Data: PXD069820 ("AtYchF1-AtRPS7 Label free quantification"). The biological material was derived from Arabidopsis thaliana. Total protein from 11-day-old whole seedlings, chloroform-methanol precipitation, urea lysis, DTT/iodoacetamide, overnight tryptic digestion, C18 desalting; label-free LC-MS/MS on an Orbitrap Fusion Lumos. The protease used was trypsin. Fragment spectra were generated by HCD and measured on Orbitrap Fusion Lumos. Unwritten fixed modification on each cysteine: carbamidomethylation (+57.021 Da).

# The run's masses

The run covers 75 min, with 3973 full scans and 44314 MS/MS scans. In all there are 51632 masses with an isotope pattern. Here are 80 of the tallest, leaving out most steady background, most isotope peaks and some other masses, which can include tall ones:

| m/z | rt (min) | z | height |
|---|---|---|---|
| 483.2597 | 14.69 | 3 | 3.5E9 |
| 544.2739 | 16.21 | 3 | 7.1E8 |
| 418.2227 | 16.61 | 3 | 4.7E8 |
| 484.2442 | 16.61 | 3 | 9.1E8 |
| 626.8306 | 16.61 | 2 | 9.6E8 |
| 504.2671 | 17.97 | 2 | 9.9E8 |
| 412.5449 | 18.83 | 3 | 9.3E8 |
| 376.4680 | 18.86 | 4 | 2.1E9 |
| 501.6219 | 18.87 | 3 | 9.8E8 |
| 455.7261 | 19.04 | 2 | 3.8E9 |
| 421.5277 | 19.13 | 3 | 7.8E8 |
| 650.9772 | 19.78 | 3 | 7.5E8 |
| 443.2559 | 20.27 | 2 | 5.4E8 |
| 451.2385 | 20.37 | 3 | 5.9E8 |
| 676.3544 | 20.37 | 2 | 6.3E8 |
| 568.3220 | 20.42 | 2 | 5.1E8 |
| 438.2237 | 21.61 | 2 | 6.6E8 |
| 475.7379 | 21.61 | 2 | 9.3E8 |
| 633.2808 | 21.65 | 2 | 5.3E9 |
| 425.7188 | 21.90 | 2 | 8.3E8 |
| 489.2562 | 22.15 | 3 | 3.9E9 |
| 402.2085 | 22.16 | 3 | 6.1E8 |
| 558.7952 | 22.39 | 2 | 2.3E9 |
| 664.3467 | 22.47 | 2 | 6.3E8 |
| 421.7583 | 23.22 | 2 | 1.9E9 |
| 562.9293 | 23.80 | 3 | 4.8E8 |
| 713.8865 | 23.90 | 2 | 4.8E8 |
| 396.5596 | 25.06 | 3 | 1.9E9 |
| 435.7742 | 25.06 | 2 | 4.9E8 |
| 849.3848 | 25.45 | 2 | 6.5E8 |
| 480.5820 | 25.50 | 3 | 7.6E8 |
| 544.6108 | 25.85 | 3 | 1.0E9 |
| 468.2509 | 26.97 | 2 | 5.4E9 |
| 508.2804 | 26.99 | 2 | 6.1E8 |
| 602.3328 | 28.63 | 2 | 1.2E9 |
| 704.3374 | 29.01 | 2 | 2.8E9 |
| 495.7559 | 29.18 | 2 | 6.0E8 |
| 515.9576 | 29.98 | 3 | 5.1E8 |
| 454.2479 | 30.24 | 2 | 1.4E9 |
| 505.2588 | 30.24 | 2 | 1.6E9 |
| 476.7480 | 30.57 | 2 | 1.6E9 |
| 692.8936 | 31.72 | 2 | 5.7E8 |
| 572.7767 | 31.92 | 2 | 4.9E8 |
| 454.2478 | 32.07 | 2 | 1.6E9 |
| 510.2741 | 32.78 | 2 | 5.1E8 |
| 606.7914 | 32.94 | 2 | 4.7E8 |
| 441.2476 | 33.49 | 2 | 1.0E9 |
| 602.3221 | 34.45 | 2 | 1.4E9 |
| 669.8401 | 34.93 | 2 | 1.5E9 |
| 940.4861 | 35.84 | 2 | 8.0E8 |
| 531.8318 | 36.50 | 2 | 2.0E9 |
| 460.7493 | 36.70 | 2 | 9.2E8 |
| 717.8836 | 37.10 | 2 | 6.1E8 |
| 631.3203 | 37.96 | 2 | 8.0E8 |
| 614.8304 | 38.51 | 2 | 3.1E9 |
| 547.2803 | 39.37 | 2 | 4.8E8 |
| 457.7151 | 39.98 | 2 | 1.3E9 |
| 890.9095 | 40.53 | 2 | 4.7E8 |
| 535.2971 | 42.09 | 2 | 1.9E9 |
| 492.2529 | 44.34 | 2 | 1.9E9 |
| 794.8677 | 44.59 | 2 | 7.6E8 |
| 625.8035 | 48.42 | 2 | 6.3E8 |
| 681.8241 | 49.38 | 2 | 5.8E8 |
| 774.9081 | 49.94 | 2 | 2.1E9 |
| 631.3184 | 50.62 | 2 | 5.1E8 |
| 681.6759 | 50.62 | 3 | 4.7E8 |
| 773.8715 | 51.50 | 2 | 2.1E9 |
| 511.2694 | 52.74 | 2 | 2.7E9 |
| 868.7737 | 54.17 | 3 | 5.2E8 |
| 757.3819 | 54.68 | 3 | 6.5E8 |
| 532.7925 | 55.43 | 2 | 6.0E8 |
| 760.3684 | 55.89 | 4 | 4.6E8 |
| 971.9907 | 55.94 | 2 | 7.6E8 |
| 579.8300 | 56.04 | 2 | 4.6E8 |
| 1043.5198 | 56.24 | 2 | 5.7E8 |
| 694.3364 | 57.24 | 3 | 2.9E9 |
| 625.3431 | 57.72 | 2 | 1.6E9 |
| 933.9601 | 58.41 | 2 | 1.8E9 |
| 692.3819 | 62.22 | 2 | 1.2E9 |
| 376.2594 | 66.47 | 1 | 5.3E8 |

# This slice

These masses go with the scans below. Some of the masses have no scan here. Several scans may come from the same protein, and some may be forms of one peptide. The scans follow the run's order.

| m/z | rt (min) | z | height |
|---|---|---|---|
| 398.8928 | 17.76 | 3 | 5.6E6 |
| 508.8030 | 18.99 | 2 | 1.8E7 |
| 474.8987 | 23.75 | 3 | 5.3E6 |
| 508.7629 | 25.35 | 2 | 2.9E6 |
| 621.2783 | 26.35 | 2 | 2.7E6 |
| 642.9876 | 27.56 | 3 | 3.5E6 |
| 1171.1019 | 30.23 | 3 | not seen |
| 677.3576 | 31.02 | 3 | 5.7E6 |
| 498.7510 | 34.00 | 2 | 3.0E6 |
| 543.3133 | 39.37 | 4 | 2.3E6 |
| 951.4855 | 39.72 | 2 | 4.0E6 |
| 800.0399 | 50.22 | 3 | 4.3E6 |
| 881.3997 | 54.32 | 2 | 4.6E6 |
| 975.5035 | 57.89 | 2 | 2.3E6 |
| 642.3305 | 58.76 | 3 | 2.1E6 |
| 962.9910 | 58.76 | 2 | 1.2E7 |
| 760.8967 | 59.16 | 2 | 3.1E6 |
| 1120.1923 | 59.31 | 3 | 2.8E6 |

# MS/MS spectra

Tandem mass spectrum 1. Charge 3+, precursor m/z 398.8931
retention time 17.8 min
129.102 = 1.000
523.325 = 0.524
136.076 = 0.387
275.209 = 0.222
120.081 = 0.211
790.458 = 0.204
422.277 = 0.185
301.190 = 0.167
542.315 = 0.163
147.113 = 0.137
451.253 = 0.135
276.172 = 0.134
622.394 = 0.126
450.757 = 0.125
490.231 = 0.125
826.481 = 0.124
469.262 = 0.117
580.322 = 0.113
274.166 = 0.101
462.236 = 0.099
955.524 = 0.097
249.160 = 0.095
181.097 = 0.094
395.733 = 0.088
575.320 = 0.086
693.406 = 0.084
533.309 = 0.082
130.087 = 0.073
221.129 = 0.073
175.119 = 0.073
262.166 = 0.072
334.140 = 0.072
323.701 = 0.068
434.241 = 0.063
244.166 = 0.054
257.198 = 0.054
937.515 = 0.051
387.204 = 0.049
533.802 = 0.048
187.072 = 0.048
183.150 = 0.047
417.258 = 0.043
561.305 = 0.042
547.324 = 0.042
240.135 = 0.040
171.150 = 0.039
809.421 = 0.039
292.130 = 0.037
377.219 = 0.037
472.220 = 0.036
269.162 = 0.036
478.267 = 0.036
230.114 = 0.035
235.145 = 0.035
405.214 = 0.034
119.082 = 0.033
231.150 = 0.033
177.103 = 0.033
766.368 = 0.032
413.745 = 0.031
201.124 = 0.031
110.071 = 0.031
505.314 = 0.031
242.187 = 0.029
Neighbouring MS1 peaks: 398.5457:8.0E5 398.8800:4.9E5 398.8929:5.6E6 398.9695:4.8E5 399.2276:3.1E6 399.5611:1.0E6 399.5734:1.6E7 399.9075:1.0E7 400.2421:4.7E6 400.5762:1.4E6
Potential peptides:
  LYQPLYNKR, probability 98%
Fragment annotation:
136.076 → Y immonium
175.119 → y1
249.160 → a2
377.219 → a3
387.204 → b3-H2O
395.733 → y6 2+
405.214 → b3
417.258 → y3
451.253 → y7-NH3 2+
580.322 → y4
693.406 → y5
790.458 → y6
Likely interfering peptide: IKEGFVTFKK, 3+, precursor 399.57. Ions: y1 147.113, b2 242.187, y2 275.209, y3 422.277, y4 523.325, b5 575.320, y5 622.394, y7 826.481, y8 955.524

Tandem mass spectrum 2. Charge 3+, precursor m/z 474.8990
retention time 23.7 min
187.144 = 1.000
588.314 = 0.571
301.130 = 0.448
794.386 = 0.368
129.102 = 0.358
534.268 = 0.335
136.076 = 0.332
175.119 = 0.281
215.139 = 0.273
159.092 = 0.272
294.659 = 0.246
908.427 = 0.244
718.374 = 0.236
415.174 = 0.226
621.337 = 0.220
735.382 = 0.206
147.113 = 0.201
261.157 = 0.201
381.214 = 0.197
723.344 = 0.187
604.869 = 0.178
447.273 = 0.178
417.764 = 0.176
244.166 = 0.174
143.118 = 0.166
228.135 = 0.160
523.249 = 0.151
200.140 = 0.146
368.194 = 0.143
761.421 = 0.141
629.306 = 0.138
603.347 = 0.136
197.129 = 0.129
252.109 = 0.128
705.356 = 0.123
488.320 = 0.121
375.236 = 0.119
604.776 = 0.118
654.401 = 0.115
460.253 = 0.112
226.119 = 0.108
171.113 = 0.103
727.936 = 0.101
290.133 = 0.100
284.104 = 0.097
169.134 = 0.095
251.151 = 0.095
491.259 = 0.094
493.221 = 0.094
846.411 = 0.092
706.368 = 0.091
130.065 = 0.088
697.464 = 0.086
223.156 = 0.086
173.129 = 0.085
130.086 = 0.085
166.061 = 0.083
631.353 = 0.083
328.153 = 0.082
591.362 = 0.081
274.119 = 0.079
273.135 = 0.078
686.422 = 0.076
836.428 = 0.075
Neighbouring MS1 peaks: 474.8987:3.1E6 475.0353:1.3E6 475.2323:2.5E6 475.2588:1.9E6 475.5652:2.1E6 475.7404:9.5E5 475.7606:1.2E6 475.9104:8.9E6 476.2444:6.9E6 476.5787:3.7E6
Potential peptides:
  TLYHNPYSWNK, probability 99%
Fragment annotation:
129.102 → y1-H2O
130.086 → y1-NH3
136.076 → Y immonium
147.113 → y1
159.092 → W immonium
187.144 → a2
197.129 → b2-H2O
215.139 → b2
261.157 → y2
415.174 → internal-YHN
523.249 → y8 2+
534.268 → y4
604.776 → y9 2+
629.306 → b5
794.386 → y6
908.427 → y7
Likely interfering peptide: LTFPASSAR, 2+, precursor 475.26. Ions: y1 175.119, y5 491.259, y6 588.314, y7 735.382, y8 836.428

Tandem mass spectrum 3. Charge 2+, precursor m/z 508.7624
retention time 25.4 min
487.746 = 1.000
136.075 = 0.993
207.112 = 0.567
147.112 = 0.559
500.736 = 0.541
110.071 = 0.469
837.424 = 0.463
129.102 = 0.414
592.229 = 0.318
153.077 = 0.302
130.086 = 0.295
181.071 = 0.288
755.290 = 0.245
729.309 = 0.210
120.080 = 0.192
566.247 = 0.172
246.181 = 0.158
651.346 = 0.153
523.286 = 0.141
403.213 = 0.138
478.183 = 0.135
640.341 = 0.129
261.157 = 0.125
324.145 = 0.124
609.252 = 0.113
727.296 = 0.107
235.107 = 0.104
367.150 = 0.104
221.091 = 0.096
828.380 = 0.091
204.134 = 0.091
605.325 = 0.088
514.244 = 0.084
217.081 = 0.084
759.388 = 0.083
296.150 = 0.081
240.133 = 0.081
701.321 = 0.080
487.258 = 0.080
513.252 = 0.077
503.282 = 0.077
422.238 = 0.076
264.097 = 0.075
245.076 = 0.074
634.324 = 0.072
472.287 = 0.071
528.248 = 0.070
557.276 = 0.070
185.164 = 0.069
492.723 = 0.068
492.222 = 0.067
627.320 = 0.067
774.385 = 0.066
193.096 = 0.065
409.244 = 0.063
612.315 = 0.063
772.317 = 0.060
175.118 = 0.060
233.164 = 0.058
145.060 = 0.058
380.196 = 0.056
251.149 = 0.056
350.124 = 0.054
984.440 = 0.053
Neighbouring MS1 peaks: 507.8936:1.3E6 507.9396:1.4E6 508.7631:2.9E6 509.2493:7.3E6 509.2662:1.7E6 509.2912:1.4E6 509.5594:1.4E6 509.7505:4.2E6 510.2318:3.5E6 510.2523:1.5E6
Potential peptides:
  [+43.0058]-GYIHLENK, probability 75%
Fragment annotation:
110.071 → H immonium
129.102 → y1-H2O
130.086 → y1-NH3
136.075 → Y immonium
147.112 → y1
261.157 → y2
264.097 → b2
503.282 → y4
514.244 → b4
627.320 → b5
640.341 → y5

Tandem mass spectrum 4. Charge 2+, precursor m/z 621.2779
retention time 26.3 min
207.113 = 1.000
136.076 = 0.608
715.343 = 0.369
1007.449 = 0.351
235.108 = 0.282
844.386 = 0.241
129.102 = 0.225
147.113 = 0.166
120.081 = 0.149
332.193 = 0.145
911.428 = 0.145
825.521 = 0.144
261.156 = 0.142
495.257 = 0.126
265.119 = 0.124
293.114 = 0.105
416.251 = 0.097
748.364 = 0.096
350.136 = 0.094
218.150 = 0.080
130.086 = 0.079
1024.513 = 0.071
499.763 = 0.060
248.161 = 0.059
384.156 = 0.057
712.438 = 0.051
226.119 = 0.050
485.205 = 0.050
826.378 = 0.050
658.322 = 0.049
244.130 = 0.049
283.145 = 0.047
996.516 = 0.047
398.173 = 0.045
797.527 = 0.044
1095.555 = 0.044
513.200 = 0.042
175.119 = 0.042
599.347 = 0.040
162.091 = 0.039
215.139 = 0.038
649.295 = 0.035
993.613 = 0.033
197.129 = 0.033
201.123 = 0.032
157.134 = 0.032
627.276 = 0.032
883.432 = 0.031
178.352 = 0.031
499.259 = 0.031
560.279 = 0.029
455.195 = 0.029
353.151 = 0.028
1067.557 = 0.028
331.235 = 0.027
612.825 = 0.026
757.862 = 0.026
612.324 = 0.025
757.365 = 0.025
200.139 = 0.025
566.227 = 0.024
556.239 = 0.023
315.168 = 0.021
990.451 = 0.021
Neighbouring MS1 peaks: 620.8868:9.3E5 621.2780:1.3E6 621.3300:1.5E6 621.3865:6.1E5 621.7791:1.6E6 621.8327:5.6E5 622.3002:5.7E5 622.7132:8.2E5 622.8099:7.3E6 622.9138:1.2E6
Potential peptides:
  SFYEGYYANK, probability 99%
Fragment annotation:
120.081 → F immonium
129.102 → y1-H2O
130.086 → y1-NH3
136.076 → Y immonium
147.113 → y1
207.113 → a2
235.108 → b2
244.130 → y2-NH3
261.156 → y2
265.119 → internal-YE-CO
293.114 → internal-YE
315.168 → y3-NH3
332.193 → y3
350.136 → internal-YEG
384.156 → internal-GYY
398.173 → b3
455.195 → internal-GYYA
495.257 → y4
513.200 → internal-YEGY
566.227 → b5-H2O
658.322 → y5
715.343 → y6
826.378 → y7-H2O
844.386 → y7
1007.449 → y8

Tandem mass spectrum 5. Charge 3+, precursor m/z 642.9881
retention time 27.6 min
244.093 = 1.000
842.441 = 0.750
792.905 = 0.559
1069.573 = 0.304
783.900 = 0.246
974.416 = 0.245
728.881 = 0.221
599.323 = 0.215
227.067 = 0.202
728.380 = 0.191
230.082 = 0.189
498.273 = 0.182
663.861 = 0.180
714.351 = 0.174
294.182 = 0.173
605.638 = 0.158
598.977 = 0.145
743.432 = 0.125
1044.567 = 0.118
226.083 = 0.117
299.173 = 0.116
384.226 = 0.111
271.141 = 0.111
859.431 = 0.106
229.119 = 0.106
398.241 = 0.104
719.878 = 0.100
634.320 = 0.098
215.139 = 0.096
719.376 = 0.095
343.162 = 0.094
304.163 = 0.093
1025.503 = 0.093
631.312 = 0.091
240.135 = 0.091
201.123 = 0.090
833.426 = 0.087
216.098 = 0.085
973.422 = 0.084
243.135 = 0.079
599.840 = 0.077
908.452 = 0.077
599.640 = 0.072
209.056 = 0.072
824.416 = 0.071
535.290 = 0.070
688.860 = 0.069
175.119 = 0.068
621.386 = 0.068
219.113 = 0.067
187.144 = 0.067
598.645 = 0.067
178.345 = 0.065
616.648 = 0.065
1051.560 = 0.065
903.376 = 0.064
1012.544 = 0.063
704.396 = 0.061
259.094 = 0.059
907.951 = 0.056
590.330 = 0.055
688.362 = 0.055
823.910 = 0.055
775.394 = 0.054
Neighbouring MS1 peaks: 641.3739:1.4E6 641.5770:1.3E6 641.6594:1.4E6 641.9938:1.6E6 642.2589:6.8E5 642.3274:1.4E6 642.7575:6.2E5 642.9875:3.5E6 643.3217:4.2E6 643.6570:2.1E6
Potential peptides:
  DQVEEEKGGLKTDGFFK, probability 99%
Fragment annotation:
201.123 → internal-VE-CO
216.098 → a2
226.083 → b2-H2O
227.067 → b2-NH3
229.119 → internal-VE
244.093 → b2
259.094 → internal-EE
294.182 → y2
343.162 → b3
498.273 → y4
535.290 → y10 2+
590.330 → y11-H2O 2+
663.861 → y12 2+
714.351 → y6
719.376 → y13-H2O 2+
719.878 → y13-H2O 2+ isotope
728.380 → y13 2+
728.881 → y13 2+ isotope
783.900 → y14-H2O 2+
792.905 → y14 2+
833.426 → y15-H2O 2+
842.441 → y7
1012.544 → y9
1051.560 → y10-H2O
1069.573 → y10

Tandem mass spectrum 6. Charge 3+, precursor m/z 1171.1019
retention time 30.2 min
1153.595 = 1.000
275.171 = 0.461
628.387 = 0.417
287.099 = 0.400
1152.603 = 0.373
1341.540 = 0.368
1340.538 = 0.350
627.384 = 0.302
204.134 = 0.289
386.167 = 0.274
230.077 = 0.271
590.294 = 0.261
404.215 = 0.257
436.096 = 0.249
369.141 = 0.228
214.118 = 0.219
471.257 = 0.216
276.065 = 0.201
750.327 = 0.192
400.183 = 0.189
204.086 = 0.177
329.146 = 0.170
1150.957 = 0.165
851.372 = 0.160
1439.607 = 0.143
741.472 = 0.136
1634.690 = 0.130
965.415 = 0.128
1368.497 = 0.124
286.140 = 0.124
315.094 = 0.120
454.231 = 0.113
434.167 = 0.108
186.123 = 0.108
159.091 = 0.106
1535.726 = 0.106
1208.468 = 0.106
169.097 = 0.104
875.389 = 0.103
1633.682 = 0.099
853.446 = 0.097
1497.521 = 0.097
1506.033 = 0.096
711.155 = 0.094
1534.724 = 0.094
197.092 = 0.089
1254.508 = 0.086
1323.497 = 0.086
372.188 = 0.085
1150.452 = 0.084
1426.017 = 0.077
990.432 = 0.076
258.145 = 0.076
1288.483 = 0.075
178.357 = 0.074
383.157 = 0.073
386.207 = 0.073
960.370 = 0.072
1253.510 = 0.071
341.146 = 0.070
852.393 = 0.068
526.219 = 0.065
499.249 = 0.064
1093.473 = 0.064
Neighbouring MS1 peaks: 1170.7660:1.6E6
Potential peptides:
  VNDGICDCCDGSDEYDGHVSCQNTCWEAGK selected as M+3, probability 98%
Fragment annotation:
159.091 → W immonium
186.123 → a2
197.092 → b2-NH3
204.134 → y2
214.118 → b2
258.145 → y3-NH3
275.171 → y3
286.140 → internal-DGI
287.099 → internal-NDG
329.146 → b3
369.141 → b4-NH3
386.167 → b4
386.207 → y4-H2O
400.183 → internal-NDGI
404.215 → y4
436.096 → internal-CDC
471.257 → a5
499.249 → b5
590.294 → y5
750.327 → y6
851.372 → y7
965.415 → y8
1093.473 → y9
1150.452 → y20 2+
1150.957 → y20 2+ isotope
1253.510 → y10
1254.508 → y10 isotope
1323.497 → y11-NH3
1340.538 → y11
1341.540 → y11 isotope
1439.607 → y12
1633.682 → y14
1634.690 → y14 isotope

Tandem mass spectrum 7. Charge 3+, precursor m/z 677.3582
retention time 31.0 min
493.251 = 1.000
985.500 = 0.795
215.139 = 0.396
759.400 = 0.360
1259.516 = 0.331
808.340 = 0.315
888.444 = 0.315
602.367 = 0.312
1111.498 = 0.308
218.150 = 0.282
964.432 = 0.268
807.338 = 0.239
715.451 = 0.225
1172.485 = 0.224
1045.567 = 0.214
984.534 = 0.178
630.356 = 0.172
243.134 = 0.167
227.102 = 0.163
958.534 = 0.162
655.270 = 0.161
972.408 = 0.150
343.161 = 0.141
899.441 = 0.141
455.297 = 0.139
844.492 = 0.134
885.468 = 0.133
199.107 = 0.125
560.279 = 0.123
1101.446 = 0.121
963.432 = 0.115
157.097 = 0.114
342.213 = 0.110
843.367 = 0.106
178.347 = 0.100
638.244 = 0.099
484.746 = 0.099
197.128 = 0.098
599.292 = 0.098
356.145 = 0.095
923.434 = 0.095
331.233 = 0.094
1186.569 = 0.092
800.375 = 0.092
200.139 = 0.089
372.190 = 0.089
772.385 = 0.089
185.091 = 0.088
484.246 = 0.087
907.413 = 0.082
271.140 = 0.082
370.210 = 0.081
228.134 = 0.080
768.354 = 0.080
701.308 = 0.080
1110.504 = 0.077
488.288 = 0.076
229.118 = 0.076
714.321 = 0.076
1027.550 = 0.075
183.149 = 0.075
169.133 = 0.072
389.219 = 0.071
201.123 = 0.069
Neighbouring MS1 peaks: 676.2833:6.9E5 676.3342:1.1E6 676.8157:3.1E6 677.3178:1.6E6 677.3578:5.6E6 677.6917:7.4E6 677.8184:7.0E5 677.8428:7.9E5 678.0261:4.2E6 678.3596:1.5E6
Potential peptides:
  KVVGAFLEGGSPEENNAIAK, probability 99%
Fragment annotation:
157.097 → internal-VG
185.091 → internal-SP
199.107 → internal-PE-CO
200.139 → y2-H2O
201.123 → y2-NH3
215.139 → internal-LE-CO
218.150 → y2
227.102 → internal-PE
228.134 → internal-VGA
243.134 → internal-LE
331.233 → y3
356.145 → internal-PEE
389.219 → internal-GAFL
455.297 → b5
484.246 → y9-H2O 2+
484.746 → y9-H2O 2+ isotope
493.251 → y9 2+
602.367 → b6
630.356 → y6
655.270 → internal-PEENNA
715.451 → b7
759.400 → y7
844.492 → b8
888.444 → y8
958.534 → b10
985.500 → y9
1027.550 → b11-H2O
1045.567 → b11
1186.569 → y12
Likely interfering peptide: GGVGVVIVNGEEPK, 2+, precursor 677.37. Ions: b4 271.140, b5 370.210, y7 772.385, y8 885.468, y9 984.534

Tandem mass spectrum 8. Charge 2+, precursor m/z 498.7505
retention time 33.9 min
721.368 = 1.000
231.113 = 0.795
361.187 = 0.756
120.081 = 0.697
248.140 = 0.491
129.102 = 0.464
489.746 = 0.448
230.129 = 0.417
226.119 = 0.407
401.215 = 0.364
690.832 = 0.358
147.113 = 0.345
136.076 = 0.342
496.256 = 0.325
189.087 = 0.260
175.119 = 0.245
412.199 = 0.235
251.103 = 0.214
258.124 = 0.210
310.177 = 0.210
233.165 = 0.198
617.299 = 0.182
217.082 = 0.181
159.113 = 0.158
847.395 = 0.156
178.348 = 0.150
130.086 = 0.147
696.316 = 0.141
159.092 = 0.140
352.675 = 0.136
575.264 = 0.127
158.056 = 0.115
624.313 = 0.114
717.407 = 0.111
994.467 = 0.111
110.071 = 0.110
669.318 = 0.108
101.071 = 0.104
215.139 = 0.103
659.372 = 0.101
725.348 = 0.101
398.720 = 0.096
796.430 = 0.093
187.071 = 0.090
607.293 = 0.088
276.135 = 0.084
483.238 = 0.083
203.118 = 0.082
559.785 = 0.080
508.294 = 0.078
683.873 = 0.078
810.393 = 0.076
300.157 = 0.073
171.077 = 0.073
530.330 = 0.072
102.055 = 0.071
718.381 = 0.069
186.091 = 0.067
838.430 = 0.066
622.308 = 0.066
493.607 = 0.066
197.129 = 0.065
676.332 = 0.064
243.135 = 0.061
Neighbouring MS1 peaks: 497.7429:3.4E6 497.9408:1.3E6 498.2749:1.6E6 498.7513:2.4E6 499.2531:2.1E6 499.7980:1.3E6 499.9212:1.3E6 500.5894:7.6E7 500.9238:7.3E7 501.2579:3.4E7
Potential peptides:
  QFPQWYK, probability 99%
Fragment annotation:
101.071 → a1
120.081 → F immonium
129.102 → y1-H2O
130.086 → y1-NH3
136.076 → Y immonium
147.113 → y1
159.092 → W immonium
226.119 → internal-PQ
248.140 → a2
258.124 → b2-H2O
276.135 → b2
310.177 → y2
352.675 → y5-NH3 2+
361.187 → y5 2+
412.199 → internal-PQW
483.238 → b4-H2O
489.746 → precursor-H2O 2+
496.256 → y3
575.264 → internal-PQWY
607.293 → y4-NH3
624.313 → y4
669.318 → b5-H2O
721.368 → y5

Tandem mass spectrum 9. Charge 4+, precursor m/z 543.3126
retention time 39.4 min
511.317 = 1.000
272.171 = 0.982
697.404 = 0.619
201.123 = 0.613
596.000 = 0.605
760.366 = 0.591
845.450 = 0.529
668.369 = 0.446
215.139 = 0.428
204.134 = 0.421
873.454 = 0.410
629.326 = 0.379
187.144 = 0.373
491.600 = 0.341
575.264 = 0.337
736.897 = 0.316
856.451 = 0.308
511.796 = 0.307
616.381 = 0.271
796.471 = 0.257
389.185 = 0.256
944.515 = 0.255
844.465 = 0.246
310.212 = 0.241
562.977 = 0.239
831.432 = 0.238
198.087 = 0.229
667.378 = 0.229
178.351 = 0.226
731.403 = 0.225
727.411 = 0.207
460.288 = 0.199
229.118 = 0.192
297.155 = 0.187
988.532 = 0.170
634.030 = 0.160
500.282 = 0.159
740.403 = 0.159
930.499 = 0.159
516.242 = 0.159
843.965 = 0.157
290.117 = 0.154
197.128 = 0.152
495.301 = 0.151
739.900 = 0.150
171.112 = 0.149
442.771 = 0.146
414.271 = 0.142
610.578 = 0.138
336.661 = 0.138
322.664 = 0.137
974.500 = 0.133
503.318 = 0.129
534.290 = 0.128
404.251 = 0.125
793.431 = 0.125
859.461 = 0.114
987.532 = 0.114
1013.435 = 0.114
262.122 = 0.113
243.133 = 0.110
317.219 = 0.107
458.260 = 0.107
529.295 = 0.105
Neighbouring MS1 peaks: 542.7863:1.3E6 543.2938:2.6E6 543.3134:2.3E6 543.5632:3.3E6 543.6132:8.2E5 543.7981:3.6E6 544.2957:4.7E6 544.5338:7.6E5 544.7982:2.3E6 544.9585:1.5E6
Potential peptides:
  GLTLVTIHGAGHEVPLFRPR, probability 90%
Fragment annotation:
171.112 → b2
272.171 → y2
310.212 → internal-VPL
442.771 → y7 2+
491.600 → y13 3+
529.295 → y14 3+
562.977 → y15 3+
596.000 → y16 3+
667.378 → y18 3+
668.369 → y12 2+
736.897 → y13 2+
793.431 → y14 2+
843.965 → y15 2+
844.465 → y15 2+ isotope

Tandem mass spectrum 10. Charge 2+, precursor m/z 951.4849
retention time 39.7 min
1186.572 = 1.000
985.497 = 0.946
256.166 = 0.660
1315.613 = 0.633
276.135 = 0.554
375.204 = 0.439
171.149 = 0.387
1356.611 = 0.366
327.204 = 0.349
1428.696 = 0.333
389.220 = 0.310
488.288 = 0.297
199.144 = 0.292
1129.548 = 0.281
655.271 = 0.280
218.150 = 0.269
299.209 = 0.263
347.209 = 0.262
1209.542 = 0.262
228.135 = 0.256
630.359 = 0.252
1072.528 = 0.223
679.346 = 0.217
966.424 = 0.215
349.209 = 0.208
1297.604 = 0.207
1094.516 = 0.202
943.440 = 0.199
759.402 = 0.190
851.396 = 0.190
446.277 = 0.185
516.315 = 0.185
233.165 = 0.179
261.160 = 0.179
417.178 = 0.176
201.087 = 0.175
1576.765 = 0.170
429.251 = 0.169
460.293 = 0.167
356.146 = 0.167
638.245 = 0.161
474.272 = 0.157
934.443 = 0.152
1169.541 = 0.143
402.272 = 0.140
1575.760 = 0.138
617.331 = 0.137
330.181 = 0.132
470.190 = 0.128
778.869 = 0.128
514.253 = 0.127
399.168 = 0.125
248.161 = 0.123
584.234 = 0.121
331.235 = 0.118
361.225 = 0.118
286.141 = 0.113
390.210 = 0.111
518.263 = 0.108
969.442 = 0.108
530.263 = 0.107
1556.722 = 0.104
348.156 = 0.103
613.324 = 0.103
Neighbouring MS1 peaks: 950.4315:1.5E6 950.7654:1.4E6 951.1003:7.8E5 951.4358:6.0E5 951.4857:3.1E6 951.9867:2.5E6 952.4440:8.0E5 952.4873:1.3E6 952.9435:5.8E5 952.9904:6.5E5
Relative to scan 7, the neutral mass is about 128.10 Da lighter. The peaks in common include scan 7's y2, y3, y6, y7, y9 and y12. Moved by the same mass: scan 7's b5 to 327.204 (b4 here), b6 to 474.272 (b5 here).
Potential peptides:
  VVGAFLEGGSPEENNAIAK, probability 99%
Fragment annotation:
171.149 → a2
199.144 → b2
218.150 → y2
228.135 → internal-VGA
233.165 → internal-FL-CO
256.166 → b3
261.160 → internal-FL
276.135 → internal-GAF
299.209 → a4
327.204 → b4
331.235 → y3
356.146 → internal-PEE
375.204 → internal-VGAF
389.220 → internal-GAFL
402.272 → y4
446.277 → a5
470.190 → internal-PEEN
474.272 → b5
516.315 → y5
584.234 → internal-PEENN
630.359 → y6
655.271 → internal-PEENNA
759.402 → y7
985.497 → y9
1072.528 → y10
1129.548 → y11
1169.541 → y12-NH3
1186.572 → y12
1297.604 → y13-H2O
1315.613 → y13
1428.696 → y14
1575.760 → y15
1576.765 → y15 isotope
Likely interfering peptide: EAFSLFDKDGDGCITTK, 2+, precursor 952.44. Ions: b2 201.087, y2 248.161, b3 348.156, y3 349.209, y6 679.346, y8 851.396, y9 966.424, y10 1094.516, y11 1209.542, y12 1356.611, y14 1556.722

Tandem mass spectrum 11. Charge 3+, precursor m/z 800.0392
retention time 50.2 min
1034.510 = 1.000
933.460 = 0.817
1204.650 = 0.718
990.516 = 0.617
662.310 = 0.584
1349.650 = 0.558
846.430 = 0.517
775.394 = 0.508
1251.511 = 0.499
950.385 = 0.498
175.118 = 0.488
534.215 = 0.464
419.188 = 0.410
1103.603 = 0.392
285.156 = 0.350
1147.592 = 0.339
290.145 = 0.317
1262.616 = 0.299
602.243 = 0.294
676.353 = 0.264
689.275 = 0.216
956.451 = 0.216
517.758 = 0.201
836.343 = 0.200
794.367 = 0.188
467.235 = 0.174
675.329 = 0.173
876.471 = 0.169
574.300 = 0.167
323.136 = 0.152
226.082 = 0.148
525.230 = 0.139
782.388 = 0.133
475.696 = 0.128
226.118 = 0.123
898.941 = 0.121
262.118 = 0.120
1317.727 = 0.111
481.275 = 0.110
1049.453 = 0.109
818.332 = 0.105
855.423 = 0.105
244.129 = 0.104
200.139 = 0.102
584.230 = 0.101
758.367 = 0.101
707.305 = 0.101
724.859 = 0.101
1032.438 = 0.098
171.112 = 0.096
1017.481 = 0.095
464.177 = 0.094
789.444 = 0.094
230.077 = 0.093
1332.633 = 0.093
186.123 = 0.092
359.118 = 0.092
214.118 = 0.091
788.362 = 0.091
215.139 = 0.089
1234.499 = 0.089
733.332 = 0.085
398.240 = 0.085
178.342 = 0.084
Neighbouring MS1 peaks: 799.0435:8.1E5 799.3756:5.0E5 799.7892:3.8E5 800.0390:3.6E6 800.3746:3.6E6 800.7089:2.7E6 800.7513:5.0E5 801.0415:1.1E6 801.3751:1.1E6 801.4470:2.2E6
Potential peptides:
  [+42.0106]-SNDKDSFNVSDLTSALKDEDR, probability 99%
Fragment annotation:
175.118 → y1
186.123 → internal-NV-CO
214.118 → internal-NV
215.139 → internal-LT
226.082 → b2-H2O
230.077 → internal-ND
244.129 → internal-DK
262.118 → internal-FN
290.145 → y2
359.118 → b3
419.188 → y3
464.177 → internal-DSFN
467.235 → y8 2+
475.696 → b8 2+
517.758 → y9 2+
525.230 → b9 2+
534.215 → y4
574.300 → y10 2+
584.230 → b5-H2O
602.243 → b5
662.310 → y5
675.329 → y12 2+
689.275 → b6
724.859 → y13 2+
758.367 → y6-NH3
775.394 → y6
794.367 → precursor-NH3 3+
818.332 → b7-H2O
836.343 → b7
846.430 → y7
855.423 → y15 2+
898.941 → y16 2+
933.460 → y8
950.385 → b8
956.451 → y17 2+
1017.481 → y9-NH3
1034.510 → y9
1049.453 → b9
1147.592 → y10
1251.511 → b11
1262.616 → y11
1332.633 → y12-NH3
1349.650 → y12

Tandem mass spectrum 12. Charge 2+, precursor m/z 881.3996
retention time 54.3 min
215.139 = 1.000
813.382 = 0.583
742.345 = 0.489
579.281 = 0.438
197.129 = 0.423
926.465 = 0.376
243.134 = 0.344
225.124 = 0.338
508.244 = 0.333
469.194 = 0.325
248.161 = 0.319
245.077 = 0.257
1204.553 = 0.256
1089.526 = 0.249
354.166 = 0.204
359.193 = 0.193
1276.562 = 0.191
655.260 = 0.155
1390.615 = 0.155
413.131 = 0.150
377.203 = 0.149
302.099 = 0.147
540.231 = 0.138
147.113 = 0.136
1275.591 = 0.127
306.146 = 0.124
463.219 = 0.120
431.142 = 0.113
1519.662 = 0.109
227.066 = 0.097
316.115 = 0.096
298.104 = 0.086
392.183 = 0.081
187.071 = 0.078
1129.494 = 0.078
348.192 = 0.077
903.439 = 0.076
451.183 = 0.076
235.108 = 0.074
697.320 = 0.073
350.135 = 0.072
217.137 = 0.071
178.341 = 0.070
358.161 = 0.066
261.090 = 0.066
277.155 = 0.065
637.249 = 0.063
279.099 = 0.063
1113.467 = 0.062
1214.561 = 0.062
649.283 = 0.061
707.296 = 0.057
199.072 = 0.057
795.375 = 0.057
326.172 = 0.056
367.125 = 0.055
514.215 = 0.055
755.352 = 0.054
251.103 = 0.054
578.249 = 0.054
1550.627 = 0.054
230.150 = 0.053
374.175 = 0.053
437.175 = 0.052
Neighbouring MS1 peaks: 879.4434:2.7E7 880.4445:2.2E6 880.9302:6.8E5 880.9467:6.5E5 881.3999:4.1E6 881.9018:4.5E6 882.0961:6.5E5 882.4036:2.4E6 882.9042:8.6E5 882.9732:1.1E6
Potential peptides:
  ELEDADYLAYAMETK, probability 99%
Fragment annotation:
147.113 → y1
187.071 → internal-DA
215.139 → a2
225.124 → b2-H2O
227.066 → internal-ED-H2O
230.150 → y2-H2O
235.108 → internal-AY
243.134 → b2
245.077 → internal-ED
248.161 → y2
251.103 → internal-DY-CO
261.090 → internal-ME
277.155 → internal-YL
279.099 → internal-DY
298.104 → internal-EDA-H2O
302.099 → internal-DAD
306.146 → internal-AYA
316.115 → internal-EDA
348.192 → internal-YLA
350.135 → internal-ADY
354.166 → b3-H2O
358.161 → internal-LED
359.193 → y3-H2O
377.203 → y3
392.183 → internal-DYL
431.142 → internal-EDAD
463.219 → internal-ADYL
469.194 → b4-H2O
508.244 → y4
540.231 → b5-H2O
579.281 → y5
655.260 → b6-H2O
742.345 → y6
795.375 → y7-H2O
813.382 → y7
926.465 → y8
1089.526 → y9
1204.553 → y10
1275.591 → y11
1390.615 → y12
1519.662 → y13

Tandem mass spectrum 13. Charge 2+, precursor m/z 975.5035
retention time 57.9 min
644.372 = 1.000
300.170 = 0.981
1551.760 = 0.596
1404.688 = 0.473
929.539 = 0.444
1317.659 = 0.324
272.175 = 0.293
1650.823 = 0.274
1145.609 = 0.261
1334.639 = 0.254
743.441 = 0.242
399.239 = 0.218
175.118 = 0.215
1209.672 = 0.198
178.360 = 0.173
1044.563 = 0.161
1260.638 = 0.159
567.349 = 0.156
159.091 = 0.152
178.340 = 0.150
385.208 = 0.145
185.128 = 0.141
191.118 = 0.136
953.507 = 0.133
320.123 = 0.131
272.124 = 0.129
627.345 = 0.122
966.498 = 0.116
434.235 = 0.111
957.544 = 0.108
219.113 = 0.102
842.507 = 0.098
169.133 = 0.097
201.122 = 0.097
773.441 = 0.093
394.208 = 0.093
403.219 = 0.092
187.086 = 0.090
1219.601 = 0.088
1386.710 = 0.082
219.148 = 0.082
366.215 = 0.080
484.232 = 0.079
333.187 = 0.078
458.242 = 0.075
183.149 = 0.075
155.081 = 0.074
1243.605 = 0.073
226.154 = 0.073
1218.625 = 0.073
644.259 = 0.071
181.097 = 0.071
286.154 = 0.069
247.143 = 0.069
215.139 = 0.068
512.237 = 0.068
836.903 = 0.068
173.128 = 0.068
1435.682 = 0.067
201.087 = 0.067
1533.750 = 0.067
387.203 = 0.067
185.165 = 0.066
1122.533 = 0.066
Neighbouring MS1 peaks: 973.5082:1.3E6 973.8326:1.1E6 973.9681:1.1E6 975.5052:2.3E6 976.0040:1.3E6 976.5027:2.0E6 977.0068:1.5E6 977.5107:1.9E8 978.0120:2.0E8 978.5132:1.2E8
Potential peptides:
  IWVFSGDTDSVVPITGTR, probability 99%
Fragment annotation:
159.091 → W immonium
175.118 → y1
215.139 → internal-IT
219.148 → internal-VF-CO
247.143 → internal-VF
272.175 → a2
286.154 → internal-WV
300.170 → b2
333.187 → y3
399.239 → b3
434.235 → y4
627.345 → y6-NH3
644.372 → y6
743.441 → y7
842.507 → y8
929.539 → y9
966.498 → precursor-H2O 2+
1044.563 → y10
1145.609 → y11
1243.605 → y12-NH3
1260.638 → y12
1317.659 → y13
1404.688 → y14
1533.750 → y15-H2O
1551.760 → y15
1650.823 → y16

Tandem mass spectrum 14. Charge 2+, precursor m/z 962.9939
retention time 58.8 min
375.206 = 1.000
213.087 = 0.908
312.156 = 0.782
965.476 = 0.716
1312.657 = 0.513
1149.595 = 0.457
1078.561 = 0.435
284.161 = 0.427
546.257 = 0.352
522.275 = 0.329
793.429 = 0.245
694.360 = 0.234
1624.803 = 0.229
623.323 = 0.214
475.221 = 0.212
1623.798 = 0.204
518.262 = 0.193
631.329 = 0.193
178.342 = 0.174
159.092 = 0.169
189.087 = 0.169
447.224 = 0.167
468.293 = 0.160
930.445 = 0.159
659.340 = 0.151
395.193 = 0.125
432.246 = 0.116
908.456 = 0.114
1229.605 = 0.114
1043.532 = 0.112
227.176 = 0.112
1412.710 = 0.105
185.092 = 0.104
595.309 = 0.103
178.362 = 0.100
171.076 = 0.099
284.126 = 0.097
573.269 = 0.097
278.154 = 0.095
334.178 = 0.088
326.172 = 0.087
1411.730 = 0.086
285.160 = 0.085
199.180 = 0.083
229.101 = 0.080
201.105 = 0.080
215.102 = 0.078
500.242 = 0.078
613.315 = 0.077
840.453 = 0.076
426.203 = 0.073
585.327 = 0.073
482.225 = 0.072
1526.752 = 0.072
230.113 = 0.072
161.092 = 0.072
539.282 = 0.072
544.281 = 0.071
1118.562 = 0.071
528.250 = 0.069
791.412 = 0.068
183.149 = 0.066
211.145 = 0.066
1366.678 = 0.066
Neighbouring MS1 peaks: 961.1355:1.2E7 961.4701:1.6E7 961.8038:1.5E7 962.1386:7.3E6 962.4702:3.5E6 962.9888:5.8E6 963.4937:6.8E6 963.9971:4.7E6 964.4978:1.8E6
Potential peptides:
  TSLPDVYAIGDVATFPMK, probability 99%
Fragment annotation:
161.092 → a2
171.076 → b2-H2O
183.149 → internal-LP-CO
185.092 → internal-PD-CO
189.087 → b2
201.105 → internal-PM-CO
211.145 → internal-LP
213.087 → internal-PD
215.102 → internal-DV
229.101 → internal-PM
278.154 → y2
284.161 → b3-H2O
312.156 → internal-PDV
326.172 → internal-LPD
334.178 → internal-VYA
375.206 → y3
475.221 → internal-PDVY
522.275 → y4
546.257 → internal-PDVYA
585.327 → a6
595.309 → b6-H2O
613.315 → b6
623.323 → y5
659.340 → internal-PDVYAI
694.360 → y6
793.429 → y7
908.456 → y8
965.476 → y9
1078.561 → y10
1149.595 → y11
1312.657 → y12
1411.730 → y13
1526.752 → y14
1623.798 → y15
1624.803 → y15 isotope

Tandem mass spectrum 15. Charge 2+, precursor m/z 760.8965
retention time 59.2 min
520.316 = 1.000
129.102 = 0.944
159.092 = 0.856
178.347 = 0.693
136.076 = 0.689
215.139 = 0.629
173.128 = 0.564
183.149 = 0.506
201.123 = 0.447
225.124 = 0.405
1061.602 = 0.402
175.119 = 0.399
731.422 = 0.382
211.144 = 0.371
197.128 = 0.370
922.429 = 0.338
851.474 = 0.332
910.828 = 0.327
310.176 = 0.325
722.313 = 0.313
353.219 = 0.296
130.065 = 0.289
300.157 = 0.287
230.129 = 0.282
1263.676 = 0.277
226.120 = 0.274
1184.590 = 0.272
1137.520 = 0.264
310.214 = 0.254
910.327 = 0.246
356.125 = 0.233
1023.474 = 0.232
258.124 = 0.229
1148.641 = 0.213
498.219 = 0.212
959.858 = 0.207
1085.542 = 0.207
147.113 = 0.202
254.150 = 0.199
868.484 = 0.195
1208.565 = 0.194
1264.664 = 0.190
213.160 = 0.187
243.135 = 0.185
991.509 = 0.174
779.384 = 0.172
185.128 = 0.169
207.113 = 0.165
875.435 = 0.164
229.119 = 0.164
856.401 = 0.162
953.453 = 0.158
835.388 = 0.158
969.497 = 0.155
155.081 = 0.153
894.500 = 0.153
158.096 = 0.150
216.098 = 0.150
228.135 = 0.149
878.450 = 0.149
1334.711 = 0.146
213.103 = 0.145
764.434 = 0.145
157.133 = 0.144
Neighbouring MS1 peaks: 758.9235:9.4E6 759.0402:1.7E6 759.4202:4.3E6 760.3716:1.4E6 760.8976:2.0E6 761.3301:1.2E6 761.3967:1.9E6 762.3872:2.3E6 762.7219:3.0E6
Potential peptides:
  WADSPLSMLPIYK, probability 99%
Fragment annotation:
129.102 → y1-H2O
136.076 → Y immonium
147.113 → y1
159.092 → W immonium
230.129 → a2
258.124 → b2
310.176 → y2
520.316 → y4
764.434 → y6
851.474 → y7
1061.602 → y9
1148.641 → y10
1263.676 → y11
1334.711 → y12

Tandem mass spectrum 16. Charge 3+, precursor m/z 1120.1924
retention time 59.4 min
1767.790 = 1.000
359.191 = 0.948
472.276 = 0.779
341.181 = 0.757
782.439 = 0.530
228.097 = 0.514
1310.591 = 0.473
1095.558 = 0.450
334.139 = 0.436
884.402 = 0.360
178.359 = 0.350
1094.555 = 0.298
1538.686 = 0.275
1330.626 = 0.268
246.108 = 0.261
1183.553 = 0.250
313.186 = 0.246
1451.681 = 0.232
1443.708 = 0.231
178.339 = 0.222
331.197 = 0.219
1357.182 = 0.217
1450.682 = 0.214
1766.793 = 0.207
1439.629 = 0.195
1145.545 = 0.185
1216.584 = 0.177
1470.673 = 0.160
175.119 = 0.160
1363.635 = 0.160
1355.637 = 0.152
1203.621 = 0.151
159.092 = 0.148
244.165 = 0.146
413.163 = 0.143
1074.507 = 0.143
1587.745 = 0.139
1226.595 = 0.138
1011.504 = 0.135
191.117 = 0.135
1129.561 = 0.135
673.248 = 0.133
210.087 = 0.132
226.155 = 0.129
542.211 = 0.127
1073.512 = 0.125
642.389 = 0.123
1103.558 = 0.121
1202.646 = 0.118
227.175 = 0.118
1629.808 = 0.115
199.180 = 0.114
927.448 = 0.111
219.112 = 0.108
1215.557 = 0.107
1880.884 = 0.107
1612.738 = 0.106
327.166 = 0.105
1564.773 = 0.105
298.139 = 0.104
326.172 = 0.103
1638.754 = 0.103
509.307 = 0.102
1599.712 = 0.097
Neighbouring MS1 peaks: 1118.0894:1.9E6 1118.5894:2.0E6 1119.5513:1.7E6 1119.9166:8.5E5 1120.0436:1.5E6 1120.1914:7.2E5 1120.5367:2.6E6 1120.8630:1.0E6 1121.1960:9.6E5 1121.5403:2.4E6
Potential peptides:
  AFDLSWQFYGDNVGESVLFGDNDPESPKPK, probability 90%
Fragment annotation:
159.092 → W immonium
191.117 → a2
219.112 → b2
226.155 → y2-H2O
244.165 → y2
334.139 → b3
782.439 → y7
1011.504 → y9
1183.553 → y11
1330.626 → y12
1443.708 → y13
1629.808 → y15

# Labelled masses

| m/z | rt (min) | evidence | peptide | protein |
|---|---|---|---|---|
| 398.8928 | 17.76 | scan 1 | LYQPLYNKR | NAP1;3 |
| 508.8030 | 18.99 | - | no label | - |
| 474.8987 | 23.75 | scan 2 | TLYHNPYSWNK | SCPL26 |
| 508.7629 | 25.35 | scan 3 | [+43.0058]-GYIHLENK (uncertain) | MDAR2, if the peptide is right |
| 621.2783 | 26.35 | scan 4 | SFYEGYYANK | MDAR2 |
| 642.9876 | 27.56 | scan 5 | DQVEEEKGGLKTDGFFK | MDAR2 |
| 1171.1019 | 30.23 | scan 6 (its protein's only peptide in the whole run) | VNDGICDCCDGSDEYDGHVSCQNTCWEAGK selected as M+3 | PSL4 (rests on one peptide) |
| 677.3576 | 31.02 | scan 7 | KVVGAFLEGGSPEENNAIAK | MDAR2 |
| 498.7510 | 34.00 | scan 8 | QFPQWYK | MDAR2 |
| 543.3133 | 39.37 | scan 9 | GLTLVTIHGAGHEVPLFRPR | SCPL26 |
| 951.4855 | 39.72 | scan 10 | VVGAFLEGGSPEENNAIAK | MDAR2 |
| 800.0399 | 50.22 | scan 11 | [+42.0106]-SNDKDSFNVSDLTSALKDEDR | NAP1;3 |
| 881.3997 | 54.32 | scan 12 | ELEDADYLAYAMETK | MDAR2 |
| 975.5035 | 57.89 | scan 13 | IWVFSGDTDSVVPITGTR | SCPL26 |
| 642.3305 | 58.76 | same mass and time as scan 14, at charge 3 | TSLPDVYAIGDVATFPMK | MDAR2 |
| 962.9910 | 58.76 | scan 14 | TSLPDVYAIGDVATFPMK | MDAR2 |
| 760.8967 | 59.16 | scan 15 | WADSPLSMLPIYK | SCPL26 |
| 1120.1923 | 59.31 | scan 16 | AFDLSWQFYGDNVGESVLFGDNDPESPKPK | MDAR2 |

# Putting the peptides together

- Scans 1 and 11: 2 peptides of Nucleosome assembly protein 1;3 (NAP1;3, Q94K07). These scans cover residues 2-22 and 86-94 of its 374 residues.
- Scans 2, 9, 13 and 15: 4 peptides of Serine carboxypeptidase-like 26 (SCPL26, Q9ZQQ0). These scans cover residues 109-119, 346-358, 367-384 and 416-435 of its 452 residues.
- Scans 4, 5, 7, 8, 10, 12, 14 and 16: 8 peptides of Monodehydroascorbate reductase 2 (MDAR2, Q93WJ8). These scans cover residues 78-84, 148-162, 210-219, 271-305, 352-381 and 391-410 of its 435 residues. Scan 3 may belong here too.